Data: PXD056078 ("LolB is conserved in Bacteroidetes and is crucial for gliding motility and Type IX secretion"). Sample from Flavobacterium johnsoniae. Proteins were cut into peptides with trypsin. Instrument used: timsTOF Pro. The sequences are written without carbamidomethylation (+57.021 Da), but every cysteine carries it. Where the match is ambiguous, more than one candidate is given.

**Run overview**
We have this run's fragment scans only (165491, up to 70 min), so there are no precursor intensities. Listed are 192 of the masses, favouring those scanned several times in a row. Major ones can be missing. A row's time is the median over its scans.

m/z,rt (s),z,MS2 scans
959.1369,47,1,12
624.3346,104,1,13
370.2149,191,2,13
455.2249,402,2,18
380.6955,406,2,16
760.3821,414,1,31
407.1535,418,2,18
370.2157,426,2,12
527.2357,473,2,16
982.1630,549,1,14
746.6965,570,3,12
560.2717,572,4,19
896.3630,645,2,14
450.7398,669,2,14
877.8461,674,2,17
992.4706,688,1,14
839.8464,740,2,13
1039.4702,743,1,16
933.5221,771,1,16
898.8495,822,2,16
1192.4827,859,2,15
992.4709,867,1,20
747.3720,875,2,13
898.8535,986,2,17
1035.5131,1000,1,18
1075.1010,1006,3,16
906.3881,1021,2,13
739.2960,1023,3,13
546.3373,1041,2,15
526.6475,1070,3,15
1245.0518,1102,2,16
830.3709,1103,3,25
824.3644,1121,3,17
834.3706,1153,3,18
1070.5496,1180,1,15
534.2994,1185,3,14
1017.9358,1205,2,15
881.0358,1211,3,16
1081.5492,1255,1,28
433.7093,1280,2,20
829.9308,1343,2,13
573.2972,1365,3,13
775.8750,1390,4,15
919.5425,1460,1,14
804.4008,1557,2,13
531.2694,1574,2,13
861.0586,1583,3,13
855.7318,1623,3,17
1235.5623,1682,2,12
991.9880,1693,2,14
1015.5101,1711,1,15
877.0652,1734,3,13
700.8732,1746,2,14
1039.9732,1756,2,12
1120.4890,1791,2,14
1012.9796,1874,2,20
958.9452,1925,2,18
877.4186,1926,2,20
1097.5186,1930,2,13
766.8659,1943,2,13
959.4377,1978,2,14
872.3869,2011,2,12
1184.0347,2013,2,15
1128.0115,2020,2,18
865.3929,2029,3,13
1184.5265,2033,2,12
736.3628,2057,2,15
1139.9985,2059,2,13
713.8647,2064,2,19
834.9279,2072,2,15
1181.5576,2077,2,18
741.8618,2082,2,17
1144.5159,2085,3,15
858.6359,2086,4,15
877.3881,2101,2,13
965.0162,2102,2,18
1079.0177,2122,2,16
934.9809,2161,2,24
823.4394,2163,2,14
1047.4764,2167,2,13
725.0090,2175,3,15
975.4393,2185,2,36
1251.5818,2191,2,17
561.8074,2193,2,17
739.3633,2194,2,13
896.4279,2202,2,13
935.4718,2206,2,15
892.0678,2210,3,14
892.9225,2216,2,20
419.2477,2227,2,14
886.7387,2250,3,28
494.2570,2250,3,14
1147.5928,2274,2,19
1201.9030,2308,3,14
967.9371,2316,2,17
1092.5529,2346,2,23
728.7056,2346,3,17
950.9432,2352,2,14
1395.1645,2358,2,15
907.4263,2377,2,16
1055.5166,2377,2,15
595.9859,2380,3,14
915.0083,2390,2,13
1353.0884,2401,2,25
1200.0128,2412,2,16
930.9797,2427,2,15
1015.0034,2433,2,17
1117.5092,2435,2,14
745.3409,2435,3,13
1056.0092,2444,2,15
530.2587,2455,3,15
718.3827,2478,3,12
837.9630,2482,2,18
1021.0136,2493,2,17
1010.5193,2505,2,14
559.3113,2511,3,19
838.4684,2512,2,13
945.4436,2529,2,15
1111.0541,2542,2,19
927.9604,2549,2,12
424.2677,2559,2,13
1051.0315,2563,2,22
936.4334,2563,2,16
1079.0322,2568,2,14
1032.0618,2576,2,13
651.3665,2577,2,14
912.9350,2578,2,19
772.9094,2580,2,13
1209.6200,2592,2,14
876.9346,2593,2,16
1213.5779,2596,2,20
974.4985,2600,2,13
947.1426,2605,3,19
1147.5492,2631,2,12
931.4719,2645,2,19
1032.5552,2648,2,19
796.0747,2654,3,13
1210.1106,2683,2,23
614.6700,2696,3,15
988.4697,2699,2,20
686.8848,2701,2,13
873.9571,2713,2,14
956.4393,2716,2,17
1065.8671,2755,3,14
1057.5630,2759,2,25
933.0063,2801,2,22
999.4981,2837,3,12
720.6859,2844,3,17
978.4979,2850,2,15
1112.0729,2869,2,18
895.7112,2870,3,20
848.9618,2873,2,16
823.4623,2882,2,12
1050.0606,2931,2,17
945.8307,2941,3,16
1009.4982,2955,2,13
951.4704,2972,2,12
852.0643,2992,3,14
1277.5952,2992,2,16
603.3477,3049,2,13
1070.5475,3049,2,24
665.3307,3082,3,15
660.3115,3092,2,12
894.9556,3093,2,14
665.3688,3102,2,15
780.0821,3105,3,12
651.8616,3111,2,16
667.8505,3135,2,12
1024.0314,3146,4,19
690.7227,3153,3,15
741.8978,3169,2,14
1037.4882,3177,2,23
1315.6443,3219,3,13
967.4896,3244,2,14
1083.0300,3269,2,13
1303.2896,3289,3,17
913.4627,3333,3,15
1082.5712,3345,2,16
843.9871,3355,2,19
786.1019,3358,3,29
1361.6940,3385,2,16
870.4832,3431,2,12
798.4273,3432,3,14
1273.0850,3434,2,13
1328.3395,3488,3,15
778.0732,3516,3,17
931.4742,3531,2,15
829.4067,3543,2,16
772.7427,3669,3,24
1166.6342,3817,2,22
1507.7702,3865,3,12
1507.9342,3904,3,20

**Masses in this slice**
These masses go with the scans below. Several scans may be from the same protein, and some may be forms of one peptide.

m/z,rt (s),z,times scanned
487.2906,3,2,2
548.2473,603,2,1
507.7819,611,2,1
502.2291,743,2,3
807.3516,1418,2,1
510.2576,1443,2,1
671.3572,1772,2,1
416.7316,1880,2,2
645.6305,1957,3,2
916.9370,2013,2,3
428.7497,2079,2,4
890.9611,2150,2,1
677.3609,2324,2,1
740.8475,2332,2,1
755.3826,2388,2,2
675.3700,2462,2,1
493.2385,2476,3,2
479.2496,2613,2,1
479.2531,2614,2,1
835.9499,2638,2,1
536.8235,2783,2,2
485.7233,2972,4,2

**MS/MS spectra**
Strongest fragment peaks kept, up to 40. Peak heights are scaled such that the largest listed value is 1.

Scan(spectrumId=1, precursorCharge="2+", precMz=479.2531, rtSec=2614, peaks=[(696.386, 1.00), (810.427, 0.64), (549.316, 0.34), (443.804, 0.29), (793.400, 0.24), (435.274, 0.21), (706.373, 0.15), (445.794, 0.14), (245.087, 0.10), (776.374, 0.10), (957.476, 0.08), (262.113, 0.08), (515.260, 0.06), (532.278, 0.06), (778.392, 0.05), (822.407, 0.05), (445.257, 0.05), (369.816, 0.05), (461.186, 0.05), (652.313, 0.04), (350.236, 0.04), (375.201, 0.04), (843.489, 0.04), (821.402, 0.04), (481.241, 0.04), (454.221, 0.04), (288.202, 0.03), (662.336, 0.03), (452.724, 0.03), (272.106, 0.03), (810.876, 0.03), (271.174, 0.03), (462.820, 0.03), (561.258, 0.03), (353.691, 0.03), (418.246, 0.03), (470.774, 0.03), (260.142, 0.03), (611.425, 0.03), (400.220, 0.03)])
Annotation: 271.174: y2-17; 288.202: y2; 375.201: internal NFI; 418.246: y3-17; 435.274: y3; 549.316: y4; 696.386: y5; 793.400: y6-17; 810.427: y6
Putative peptide: FNFNFIR
Estimated probability: 0.99

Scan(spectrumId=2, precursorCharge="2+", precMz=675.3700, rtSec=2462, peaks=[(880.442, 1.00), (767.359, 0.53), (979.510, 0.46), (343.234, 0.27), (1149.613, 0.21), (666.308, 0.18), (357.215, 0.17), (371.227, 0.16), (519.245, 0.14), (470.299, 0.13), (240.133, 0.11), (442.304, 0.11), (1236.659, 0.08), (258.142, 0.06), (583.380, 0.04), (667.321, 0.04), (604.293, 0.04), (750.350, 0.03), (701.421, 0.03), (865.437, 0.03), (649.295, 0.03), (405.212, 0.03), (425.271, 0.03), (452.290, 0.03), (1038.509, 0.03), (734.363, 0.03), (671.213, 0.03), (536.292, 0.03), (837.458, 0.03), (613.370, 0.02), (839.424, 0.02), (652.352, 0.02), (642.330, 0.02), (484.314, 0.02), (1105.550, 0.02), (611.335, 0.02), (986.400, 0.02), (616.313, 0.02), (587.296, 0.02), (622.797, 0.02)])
Annotation: 240.133: b3-18; 258.142: b3; 343.234: a4; 357.215: internal SGLV; 371.227: b4; 442.304: a5; 452.290: b5-18; 470.299: b5; 519.245: y4; 583.380: b6; 649.295: y5-17; 666.308: y5; 767.359: y6; 880.442: y7; 979.510: y8; 1149.613: y10; 1236.659: y11
Putative peptide: ISGLVITFNEEK
Estimated probability: 0.99

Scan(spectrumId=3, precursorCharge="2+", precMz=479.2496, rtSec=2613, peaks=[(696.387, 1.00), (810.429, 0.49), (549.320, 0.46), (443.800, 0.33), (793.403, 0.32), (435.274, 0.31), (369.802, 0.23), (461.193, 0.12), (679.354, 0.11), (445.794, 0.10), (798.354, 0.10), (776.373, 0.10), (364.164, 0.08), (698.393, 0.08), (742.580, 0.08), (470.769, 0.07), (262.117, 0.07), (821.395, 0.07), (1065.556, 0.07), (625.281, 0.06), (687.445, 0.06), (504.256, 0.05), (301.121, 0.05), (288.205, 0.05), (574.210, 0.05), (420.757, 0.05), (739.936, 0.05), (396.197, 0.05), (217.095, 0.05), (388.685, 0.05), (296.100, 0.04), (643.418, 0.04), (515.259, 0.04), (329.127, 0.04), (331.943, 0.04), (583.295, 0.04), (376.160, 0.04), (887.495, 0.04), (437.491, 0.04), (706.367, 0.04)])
Same precursor as scan 1 and at about the same time. Recurring here: that scan's y2, y3, y4, y5 and y6.
Annotation: 262.117: b2; 288.205: y2; 435.274: y3; 549.320: y4; 679.354: y5-17; 696.387: y5; 793.403: y6-17; 810.429: y6
Putative peptide: FNFNFIR
Estimated probability: 0.99

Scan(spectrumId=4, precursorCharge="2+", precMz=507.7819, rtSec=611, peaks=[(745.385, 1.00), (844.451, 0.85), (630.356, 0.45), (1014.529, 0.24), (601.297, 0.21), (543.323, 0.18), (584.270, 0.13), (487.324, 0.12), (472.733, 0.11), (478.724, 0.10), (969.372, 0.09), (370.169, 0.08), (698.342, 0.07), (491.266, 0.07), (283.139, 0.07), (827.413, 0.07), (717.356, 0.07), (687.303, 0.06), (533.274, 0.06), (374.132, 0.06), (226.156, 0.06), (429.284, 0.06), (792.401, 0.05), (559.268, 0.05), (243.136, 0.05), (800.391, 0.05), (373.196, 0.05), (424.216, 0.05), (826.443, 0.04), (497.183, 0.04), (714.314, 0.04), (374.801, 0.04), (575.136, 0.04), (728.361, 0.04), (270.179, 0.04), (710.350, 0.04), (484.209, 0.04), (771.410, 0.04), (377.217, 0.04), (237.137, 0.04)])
Annotation: 226.156: y2-18; 270.179: b3; 373.196: y7^2; 374.132: internal DSNG; 429.284: y4; 543.323: y5; 630.356: y6; 728.361: y7-17; 745.385: y7; 771.410: b8; 826.443: y8-18; 827.413: y8-17; 844.451: y8
Putative peptide: GIVDSNGKPK
Estimated probability: 0.99

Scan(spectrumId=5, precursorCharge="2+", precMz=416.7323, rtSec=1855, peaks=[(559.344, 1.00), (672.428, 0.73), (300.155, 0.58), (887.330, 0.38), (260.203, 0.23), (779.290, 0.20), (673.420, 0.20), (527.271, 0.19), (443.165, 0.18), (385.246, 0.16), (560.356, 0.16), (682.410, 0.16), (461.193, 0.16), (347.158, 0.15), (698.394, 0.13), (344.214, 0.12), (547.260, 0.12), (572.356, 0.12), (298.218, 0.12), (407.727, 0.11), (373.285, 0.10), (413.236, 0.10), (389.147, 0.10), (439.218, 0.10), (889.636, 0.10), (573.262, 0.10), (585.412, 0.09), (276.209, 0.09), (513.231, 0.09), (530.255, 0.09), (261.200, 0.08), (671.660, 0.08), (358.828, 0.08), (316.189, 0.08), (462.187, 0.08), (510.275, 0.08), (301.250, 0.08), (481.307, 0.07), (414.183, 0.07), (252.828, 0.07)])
Annotation: 300.155: internal IDA; 373.285: y3; 389.147: b3; 407.727: prec-18^2; 413.236: internal IDAL; 559.344: y5; 573.262: b5; 672.428: y6
Putative peptide: CIDALLK
Estimated probability: 0.99

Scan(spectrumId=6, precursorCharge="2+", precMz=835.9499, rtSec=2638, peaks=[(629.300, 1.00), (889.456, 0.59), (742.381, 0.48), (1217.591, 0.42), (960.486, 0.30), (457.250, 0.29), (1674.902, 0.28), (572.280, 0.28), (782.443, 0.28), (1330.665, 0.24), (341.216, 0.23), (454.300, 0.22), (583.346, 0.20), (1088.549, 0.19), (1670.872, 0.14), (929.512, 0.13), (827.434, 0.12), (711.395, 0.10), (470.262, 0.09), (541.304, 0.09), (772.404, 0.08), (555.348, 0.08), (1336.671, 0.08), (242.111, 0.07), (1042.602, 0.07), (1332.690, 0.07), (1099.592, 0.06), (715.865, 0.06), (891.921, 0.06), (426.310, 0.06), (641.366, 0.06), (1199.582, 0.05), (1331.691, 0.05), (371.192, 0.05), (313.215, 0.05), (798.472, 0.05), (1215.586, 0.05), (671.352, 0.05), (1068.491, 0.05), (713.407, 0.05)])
Annotation: 341.216: b4; 371.192: internal IEQ; 426.310: a5; 454.300: b5; 457.250: y4; 470.262: internal VIEQ; 555.348: a6; 572.280: y5; 583.346: b6; 629.300: y6; 711.395: b7; 742.381: y7; 782.443: b8; 827.434: prec-17^2; 889.456: y8; 929.512: b9; 960.486: y9; 1042.602: b10; 1088.549: y10; 1199.582: y11-18; 1217.591: y11; 1330.665: y12
Putative peptide: GAIVIEQAFLGDGPQR
Estimated probability: 0.99

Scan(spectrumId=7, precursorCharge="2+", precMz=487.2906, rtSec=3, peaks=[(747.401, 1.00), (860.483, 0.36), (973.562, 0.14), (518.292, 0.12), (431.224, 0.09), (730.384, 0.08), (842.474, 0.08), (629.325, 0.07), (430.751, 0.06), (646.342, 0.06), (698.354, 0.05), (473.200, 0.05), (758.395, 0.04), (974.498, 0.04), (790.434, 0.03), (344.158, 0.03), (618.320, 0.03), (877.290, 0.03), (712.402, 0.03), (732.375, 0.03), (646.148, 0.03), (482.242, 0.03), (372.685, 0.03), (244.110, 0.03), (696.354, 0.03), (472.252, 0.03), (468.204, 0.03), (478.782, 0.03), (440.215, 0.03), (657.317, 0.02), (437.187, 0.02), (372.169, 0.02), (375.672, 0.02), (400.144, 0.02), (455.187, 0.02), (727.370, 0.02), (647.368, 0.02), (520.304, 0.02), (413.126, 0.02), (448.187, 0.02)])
Annotation: 344.158: internal TQN; 430.751: y7^2; 473.200: internal TQNE; 478.782: prec-17^2; 518.292: y4; 629.325: y5-17; 646.342: y5; 730.384: y6-17; 747.401: y6; 842.474: y7-18; 860.483: y7; 973.562: prec
Putative peptide: IITQNEKK
Estimated probability: 0.99

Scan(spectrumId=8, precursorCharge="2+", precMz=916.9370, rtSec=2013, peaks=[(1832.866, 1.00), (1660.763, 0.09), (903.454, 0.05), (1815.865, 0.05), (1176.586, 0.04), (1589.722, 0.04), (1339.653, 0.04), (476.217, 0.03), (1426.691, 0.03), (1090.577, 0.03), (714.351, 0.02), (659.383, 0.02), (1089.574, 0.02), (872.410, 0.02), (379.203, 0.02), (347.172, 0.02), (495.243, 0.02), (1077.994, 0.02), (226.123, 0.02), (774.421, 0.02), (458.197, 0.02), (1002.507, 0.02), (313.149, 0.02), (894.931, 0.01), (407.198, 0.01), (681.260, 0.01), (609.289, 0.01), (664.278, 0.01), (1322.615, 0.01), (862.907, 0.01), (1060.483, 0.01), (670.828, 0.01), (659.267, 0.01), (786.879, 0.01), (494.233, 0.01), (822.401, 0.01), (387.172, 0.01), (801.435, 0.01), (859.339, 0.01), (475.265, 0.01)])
Annotation: 226.123: b3-18; 347.172: y3; 407.198: b4; 475.265: y4; 476.217: b5-18; 494.233: b5; 659.383: y6; 774.421: y7; 872.410: y16-18^2; 903.454: y8; 1002.507: y9; 1089.574: y10; 1090.577: y10 M+1; 1176.586: y11; 1322.615: y12-17; 1339.653: y12; 1426.691: y13; 1589.722: y14; 1660.763: y15; 1832.866: prec
Putative peptide: ATAYSYSSVEDALKGDR
Estimated probability: 0.99

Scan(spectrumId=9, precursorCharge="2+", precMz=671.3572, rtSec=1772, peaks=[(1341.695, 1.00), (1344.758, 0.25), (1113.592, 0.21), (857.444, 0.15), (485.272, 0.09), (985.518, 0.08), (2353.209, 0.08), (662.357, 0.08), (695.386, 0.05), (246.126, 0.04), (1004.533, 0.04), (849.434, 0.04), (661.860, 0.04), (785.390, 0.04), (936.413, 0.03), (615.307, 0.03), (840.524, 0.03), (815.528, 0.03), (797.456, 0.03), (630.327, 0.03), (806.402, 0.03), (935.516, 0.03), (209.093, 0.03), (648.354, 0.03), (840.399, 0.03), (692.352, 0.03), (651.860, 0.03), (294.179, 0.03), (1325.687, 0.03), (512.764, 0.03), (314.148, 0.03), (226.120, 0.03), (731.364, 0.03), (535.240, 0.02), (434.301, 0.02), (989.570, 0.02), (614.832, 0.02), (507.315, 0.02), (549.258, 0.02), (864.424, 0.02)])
Annotation: 294.179: y2; 485.272: b4; 630.327: b5-18; 662.357: prec-18^2; 731.364: b6-18; 840.399: y7-17; 857.444: y7; 864.424: b7; 985.518: y8; 1113.592: y9
Putative peptide: LDKQYTDAIFK
Estimated probability: 0.99

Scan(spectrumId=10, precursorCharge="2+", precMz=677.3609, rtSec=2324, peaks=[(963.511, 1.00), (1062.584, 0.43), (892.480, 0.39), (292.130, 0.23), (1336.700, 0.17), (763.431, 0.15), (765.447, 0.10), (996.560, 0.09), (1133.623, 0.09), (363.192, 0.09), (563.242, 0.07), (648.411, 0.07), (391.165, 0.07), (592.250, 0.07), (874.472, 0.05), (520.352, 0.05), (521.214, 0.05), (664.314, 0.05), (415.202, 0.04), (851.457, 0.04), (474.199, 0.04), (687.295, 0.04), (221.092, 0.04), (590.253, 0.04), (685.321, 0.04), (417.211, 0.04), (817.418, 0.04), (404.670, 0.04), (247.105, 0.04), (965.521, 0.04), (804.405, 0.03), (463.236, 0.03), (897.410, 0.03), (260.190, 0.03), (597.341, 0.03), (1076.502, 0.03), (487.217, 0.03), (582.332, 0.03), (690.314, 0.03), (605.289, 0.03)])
Annotation: 221.092: b2; 292.130: b3; 391.165: internal DQF; 520.352: y4; 648.411: y5; 763.431: y6; 874.472: y7-18; 892.480: y7; 963.511: y8; 1062.584: y9; 1076.502: b10-18; 1133.623: y10
Putative peptide: GYAVAEDQFILK
Estimated probability: 0.99

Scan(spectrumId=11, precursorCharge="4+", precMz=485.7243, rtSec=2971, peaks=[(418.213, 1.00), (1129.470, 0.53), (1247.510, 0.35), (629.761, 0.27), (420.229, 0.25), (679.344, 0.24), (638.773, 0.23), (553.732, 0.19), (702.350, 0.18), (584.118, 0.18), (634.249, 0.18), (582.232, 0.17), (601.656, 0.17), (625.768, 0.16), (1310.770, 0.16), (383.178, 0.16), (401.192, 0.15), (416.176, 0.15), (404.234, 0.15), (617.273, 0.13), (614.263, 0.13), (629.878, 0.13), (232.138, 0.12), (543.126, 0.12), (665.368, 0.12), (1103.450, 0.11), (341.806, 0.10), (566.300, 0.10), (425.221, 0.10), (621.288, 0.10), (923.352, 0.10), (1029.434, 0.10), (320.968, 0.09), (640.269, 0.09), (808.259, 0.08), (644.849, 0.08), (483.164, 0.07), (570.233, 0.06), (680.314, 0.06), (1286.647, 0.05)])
Annotation: -
Putative peptide: no reliable match

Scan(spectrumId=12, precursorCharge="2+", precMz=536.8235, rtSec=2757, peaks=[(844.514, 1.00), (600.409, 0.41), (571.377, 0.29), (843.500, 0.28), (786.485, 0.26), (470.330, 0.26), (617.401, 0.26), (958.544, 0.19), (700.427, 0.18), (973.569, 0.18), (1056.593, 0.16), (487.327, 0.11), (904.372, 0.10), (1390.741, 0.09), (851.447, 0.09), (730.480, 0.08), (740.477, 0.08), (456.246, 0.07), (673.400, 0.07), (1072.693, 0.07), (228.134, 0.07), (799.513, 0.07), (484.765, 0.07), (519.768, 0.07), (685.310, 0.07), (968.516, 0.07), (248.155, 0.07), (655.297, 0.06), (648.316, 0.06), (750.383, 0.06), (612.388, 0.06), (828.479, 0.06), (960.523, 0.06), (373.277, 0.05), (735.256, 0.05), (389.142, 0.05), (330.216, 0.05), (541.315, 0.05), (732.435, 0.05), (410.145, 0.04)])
Annotation: 456.246: b4; 617.401: y6; 730.480: y7; 844.514: y8; 973.569: y9
Putative peptide: VENLTGAKIK
Estimated probability: 0.80
Alternatives: other 0.20

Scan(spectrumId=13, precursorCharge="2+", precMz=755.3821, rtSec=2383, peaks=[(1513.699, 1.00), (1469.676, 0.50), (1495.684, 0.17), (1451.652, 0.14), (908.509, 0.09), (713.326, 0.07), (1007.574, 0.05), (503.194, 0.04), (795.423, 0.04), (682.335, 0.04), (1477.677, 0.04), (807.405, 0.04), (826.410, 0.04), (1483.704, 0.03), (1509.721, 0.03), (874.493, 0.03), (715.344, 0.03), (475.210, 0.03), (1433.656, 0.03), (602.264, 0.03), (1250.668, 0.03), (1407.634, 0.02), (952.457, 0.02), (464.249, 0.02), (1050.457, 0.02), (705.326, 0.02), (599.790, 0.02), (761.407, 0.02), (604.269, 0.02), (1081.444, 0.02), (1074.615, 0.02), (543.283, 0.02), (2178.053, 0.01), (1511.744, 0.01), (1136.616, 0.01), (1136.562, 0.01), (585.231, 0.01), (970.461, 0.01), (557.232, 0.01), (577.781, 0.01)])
Annotation: 503.194: b4; 585.231: b5-17; 602.264: b5; 682.335: y6; 715.344: b6; 795.423: y7; 908.509: y8; 1007.574: y9; 1136.616: y10; 1250.668: y11
Putative peptide: VCNEVIIVDSFSK
Estimated probability: 0.90

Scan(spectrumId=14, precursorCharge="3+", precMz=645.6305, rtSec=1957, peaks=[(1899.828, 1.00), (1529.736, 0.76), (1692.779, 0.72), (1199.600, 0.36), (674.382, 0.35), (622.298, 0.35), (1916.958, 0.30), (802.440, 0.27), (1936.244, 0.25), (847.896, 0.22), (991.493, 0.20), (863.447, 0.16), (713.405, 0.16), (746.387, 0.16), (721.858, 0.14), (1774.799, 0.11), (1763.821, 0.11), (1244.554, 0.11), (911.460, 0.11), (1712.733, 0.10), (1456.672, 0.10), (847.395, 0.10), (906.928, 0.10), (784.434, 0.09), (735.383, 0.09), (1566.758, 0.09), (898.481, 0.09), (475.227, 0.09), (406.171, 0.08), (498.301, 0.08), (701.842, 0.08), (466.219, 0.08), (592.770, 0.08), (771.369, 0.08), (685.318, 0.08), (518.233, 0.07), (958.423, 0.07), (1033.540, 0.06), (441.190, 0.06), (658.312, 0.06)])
Annotation: 406.171: b3; 475.227: y4; 622.298: y5; 721.858: y12^2; 735.383: y6; 863.447: y7; 991.493: y8; 1199.600: y10; 1529.736: y13; 1692.779: y14
Putative peptide: NQYSGWHAQQLFDQGR
Estimated probability: 0.99

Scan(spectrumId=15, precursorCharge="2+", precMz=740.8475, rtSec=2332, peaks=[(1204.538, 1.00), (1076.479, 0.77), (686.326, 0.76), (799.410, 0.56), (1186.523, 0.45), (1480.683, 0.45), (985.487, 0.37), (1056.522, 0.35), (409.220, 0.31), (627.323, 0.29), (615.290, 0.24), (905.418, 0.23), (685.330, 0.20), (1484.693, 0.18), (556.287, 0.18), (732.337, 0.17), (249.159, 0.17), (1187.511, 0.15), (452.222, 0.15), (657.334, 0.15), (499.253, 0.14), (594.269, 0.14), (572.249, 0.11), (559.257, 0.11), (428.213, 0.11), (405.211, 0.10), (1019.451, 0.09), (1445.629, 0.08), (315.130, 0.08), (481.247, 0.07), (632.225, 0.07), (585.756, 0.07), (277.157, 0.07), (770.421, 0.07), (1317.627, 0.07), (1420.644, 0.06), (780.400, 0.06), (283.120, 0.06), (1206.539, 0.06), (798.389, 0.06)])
Annotation: 249.159: a2; 277.157: b2; 405.211: b3; 409.220: y3; 556.287: y4; 559.257: b5-17; 594.269: y10-17^2; 627.323: y5; 732.337: prec-17^2; 905.418: y7; 1019.451: y8; 1076.479: y9; 1186.523: y10-18; 1187.511: y10-17; 1204.538: y10; 1317.627: y11; 1480.683: prec
Putative peptide: YLQGNYDAFSFR
Estimated probability: 0.99

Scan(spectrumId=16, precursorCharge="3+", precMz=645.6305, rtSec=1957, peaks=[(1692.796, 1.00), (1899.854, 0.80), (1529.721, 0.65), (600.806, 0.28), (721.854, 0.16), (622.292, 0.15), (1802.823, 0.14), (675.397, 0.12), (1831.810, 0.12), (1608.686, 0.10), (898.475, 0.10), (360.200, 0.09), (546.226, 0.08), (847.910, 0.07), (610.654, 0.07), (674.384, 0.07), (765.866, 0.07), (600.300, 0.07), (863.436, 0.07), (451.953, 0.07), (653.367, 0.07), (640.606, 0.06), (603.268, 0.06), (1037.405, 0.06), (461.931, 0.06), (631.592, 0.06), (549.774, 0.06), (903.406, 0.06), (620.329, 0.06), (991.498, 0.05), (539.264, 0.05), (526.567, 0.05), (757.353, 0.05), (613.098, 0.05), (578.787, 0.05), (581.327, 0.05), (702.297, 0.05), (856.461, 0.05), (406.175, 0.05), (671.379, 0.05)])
Same precursor as scan 14 and at about the same time. Shared peaks include that scan's b3, y5, y7, y8, y12^2, y13 and y14.
Annotation: 360.200: y3; 406.175: b3; 600.300: y10^2; 622.292: y5; 721.854: y12^2; 863.436: y7; 991.498: y8; 1529.721: y13; 1692.796: y14; 1802.823: y15-18
Putative peptide: NQYSGWHAQQLFDQGR
Estimated probability: 0.99

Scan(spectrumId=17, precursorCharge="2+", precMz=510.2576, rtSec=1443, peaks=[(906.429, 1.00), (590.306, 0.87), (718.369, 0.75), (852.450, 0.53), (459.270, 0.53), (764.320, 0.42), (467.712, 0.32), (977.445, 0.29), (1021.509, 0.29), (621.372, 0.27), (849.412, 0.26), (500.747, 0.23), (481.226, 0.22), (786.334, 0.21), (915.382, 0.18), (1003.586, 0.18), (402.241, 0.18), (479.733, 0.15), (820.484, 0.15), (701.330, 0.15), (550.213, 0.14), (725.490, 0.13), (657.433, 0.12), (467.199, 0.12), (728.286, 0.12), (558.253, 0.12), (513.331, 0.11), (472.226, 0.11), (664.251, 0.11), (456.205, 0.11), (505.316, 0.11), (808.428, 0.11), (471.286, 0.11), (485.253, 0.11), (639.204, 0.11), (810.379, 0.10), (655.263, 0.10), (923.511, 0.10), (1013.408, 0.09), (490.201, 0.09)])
Annotation: 402.241: y3; 459.270: y4; 590.306: y5; 701.330: y6-17; 718.369: y6; 849.412: y7; 906.429: y8
Putative peptide: IGMQMGVQR
Estimated probability: 0.99

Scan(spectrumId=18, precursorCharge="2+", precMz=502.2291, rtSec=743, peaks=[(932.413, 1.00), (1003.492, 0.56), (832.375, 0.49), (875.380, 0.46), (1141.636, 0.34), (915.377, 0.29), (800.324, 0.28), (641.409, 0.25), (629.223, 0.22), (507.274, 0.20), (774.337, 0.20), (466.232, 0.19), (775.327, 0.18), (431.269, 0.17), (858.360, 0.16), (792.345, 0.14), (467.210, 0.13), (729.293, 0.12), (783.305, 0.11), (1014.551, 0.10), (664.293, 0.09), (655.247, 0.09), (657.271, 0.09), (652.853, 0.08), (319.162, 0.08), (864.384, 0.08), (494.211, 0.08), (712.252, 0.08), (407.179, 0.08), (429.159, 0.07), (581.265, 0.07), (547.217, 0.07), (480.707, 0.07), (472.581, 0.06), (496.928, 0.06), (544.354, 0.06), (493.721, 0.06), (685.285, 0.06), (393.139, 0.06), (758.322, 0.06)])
Annotation: -
Putative peptide: not identified

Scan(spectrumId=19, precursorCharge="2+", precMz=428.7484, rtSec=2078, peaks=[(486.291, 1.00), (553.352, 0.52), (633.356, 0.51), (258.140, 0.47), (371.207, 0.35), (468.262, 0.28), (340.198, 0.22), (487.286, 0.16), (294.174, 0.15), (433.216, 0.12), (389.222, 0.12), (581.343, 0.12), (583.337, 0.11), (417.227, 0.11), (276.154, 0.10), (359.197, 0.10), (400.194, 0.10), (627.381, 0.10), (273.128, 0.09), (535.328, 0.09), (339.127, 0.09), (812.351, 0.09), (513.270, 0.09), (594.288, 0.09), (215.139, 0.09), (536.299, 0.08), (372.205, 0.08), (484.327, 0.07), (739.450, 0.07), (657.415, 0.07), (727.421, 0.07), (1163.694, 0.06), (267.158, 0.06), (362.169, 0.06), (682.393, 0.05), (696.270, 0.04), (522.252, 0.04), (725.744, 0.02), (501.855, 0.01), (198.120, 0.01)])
Annotation: 371.207: b3; 468.262: b4; 486.291: y4
Putative peptide: KNQPEIK
Estimated probability: 0.30
Alternatives: KNQPIEK 0.05; other 0.65
The order of two neighbouring residues is in doubt.

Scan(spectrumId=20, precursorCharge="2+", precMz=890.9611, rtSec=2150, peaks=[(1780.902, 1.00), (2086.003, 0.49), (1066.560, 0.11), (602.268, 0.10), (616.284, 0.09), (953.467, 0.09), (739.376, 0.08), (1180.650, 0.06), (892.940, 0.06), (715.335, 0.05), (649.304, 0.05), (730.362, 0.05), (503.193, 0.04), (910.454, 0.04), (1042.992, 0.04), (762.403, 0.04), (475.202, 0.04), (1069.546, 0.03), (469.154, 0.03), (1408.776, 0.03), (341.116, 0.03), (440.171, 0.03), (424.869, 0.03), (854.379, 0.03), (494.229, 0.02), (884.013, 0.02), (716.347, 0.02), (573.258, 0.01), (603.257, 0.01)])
Against scan 13, this peptide measures about 271.16 Da heavier. Shared peaks include that scan's b4, b5 and b6. Shifted by that mass: that scan's y7 to 1066.560 (y9 here).
Annotation: 475.202: a4; 503.193: b4; 602.268: b5; 715.335: b6; 739.376: y6; 910.454: b8-17; 953.467: y8; 1066.560: y9; 1780.902: prec
Putative peptide: VCNEVIIVDSFSKDR
Estimated probability: 0.90

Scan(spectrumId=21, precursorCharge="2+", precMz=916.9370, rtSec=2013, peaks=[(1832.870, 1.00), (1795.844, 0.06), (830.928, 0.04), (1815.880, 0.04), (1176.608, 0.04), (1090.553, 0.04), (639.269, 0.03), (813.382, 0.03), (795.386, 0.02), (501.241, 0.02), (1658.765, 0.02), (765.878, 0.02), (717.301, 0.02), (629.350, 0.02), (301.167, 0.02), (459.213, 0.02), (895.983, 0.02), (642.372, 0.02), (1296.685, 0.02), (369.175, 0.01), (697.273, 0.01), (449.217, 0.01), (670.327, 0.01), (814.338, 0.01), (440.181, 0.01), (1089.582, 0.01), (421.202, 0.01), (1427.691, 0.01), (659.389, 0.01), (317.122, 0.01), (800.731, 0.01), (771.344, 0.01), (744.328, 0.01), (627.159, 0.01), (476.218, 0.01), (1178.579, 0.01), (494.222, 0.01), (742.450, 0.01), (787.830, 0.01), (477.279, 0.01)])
The same precursor as scan 8 and at about the same time. Recurring here: that scan's b5, y6, y10 and y11.
Annotation: 476.218: b5-18; 494.222: b5; 639.269: b6-18; 642.372: y6-17; 659.389: y6; 670.327: y12^2; 744.328: b7; 795.386: y14^2; 1089.582: y10; 1176.608: y11; 1658.765: b16; 1832.870: prec
Putative peptide: ATAYSYSSVEDALKGDR
Estimated probability: 0.90

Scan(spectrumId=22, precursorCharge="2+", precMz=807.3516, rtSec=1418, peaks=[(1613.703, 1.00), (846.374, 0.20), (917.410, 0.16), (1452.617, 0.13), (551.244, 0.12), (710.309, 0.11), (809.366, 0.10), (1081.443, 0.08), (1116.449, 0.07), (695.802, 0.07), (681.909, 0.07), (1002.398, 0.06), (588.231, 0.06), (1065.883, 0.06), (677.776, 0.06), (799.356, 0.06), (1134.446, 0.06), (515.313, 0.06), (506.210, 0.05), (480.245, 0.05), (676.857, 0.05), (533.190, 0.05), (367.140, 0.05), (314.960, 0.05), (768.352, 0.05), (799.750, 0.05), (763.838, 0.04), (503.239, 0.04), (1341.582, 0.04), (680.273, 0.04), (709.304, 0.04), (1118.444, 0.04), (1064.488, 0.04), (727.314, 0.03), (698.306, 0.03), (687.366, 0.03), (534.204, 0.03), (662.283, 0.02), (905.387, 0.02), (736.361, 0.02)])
Annotation: 480.245: y4; 662.283: y12-18^2; 680.273: b6-17; 763.838: y14^2; 846.374: y8; 905.387: b8; 917.410: y9; 1002.398: b10-17; 1064.488: y10; 1116.449: b11-18; 1134.446: b11; 1341.582: y12; 1452.617: y13-17; 1613.703: prec
Putative peptide: SGQNYFAHGGDFGEK
Estimated probability: 0.99

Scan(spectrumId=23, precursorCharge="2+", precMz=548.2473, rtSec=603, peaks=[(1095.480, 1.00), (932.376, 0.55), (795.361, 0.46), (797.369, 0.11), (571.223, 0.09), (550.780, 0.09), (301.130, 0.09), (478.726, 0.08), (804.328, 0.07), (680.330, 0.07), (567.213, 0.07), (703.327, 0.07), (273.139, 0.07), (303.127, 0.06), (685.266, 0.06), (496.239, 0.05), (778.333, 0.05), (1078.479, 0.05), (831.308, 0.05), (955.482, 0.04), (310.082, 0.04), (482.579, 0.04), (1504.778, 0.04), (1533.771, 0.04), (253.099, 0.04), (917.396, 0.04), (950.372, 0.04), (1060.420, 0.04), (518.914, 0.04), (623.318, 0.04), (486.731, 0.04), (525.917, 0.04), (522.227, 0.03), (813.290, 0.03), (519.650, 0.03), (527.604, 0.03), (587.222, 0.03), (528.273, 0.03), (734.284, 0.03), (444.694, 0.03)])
Annotation: 273.139: a2; 301.130: b2; 587.222: b5; 623.318: y5; 680.330: y6; 734.284: b6; 778.333: y7-17; 795.361: y7; 831.308: b7-17; 1095.480: prec
Putative peptide: YHDGNFNTK
Estimated probability: 0.99

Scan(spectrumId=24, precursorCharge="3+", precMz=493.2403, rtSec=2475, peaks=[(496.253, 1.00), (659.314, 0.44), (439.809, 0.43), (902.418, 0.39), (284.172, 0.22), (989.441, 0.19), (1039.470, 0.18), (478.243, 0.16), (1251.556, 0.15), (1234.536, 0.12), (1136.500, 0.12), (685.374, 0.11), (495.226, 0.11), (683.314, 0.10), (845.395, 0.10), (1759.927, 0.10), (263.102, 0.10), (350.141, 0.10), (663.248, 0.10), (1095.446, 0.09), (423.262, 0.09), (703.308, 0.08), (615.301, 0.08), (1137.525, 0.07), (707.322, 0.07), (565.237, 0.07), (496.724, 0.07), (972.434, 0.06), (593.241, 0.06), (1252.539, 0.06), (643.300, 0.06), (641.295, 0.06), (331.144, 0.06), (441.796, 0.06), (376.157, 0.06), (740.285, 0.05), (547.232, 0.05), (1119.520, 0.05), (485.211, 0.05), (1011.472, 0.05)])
Annotation: 263.102: internal DF; 284.172: y2; 478.243: y4-18; 495.226: y8^2; 496.253: y4; 641.295: y5-18; 659.314: y5; 845.395: y6; 902.418: y7; 972.434: y8-17; 989.441: y8; 1251.556: y10
Putative peptide: LIDFSGWYPDHK
Estimated probability: 0.99

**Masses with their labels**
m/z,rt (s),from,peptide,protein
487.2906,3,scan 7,IITQNEKK,Glycosyltransferase involved in cell wall bisynthesis (A0A1M5P7M4)
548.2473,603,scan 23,YHDGNFNTK,Beta-galactosidase (A5FCG4)
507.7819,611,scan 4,GIVDSNGKPK,Beta-galactosidase (A5FCG4)
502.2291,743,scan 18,unassigned,-
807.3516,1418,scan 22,SGQNYFAHGGDFGEK,Beta-galactosidase (A5FCG4)
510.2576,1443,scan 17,IGMQMGVQR,Beta-galactosidase (A5FCG4)
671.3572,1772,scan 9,LDKQYTDAIFK,Beta-galactosidase (A5FCG4)
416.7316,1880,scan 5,CIDALLK,Glycosyltransferase involved in cell wall bisynthesis (A0A1M5P7M4)
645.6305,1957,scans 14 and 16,NQYSGWHAQQLFDQGR,Glycosyltransferase involved in cell wall bisynthesis (A0A1M5P7M4)
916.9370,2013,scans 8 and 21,ATAYSYSSVEDALKGDR,Beta-galactosidase (A5FCG4)
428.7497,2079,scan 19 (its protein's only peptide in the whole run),KNQPEIK (only a guess),"Probable membrane transporter protein (A0A1J7BYI7), if the peptide is right (rests on one peptide)"
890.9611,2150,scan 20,VCNEVIIVDSFSKDR,Glycosyltransferase involved in cell wall bisynthesis (A0A1M5P7M4)
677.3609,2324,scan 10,GYAVAEDQFILK,Beta-galactosidase (A5FCG4)
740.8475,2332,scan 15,YLQGNYDAFSFR,Glycosyltransferase involved in cell wall bisynthesis (A0A1M5P7M4)
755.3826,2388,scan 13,VCNEVIIVDSFSK,Glycosyltransferase involved in cell wall bisynthesis (A0A1M5P7M4)
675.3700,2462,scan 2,ISGLVITFNEEK,Glycosyltransferase involved in cell wall bisynthesis (A0A1M5P7M4)
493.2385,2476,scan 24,LIDFSGWYPDHK,Glycosyltransferase involved in cell wall bisynthesis (A0A1M5P7M4)
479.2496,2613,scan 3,FNFNFIR,Beta-galactosidase (A5FCG4)
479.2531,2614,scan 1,FNFNFIR,Beta-galactosidase (A5FCG4)
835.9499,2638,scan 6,GAIVIEQAFLGDGPQR,Glycosyltransferase involved in cell wall bisynthesis (A0A1M5P7M4)
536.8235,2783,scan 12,VENLTGAKIK (uncertain),"Beta-galactosidase (A5FCG4), if the peptide is right"
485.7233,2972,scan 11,unassigned,-

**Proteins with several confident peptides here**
- Scans 1, 3, 4, 8, 9, 10, 17, 21, 22 and 23: 8 peptides of Beta-galactosidase (Fjoh_4102, A5FCG4). These scans cover residues 72-88, 274-284, 435-441, 651-684, 784-795 and 940-948 of its 1108 residues. Scan 12 may belong here too.
- Scans 2, 5, 6, 7, 13, 14, 15, 16, 20 and 24: 9 peptides of Glycosyltransferase involved in cell wall bisynthesis (SAMN05444388_105266, A0A1M5P7M4). These scans cover residues 3-14, 19-40, 49-64, 98-109, 118-129, 149-156 and 177-192 of its 249 residues.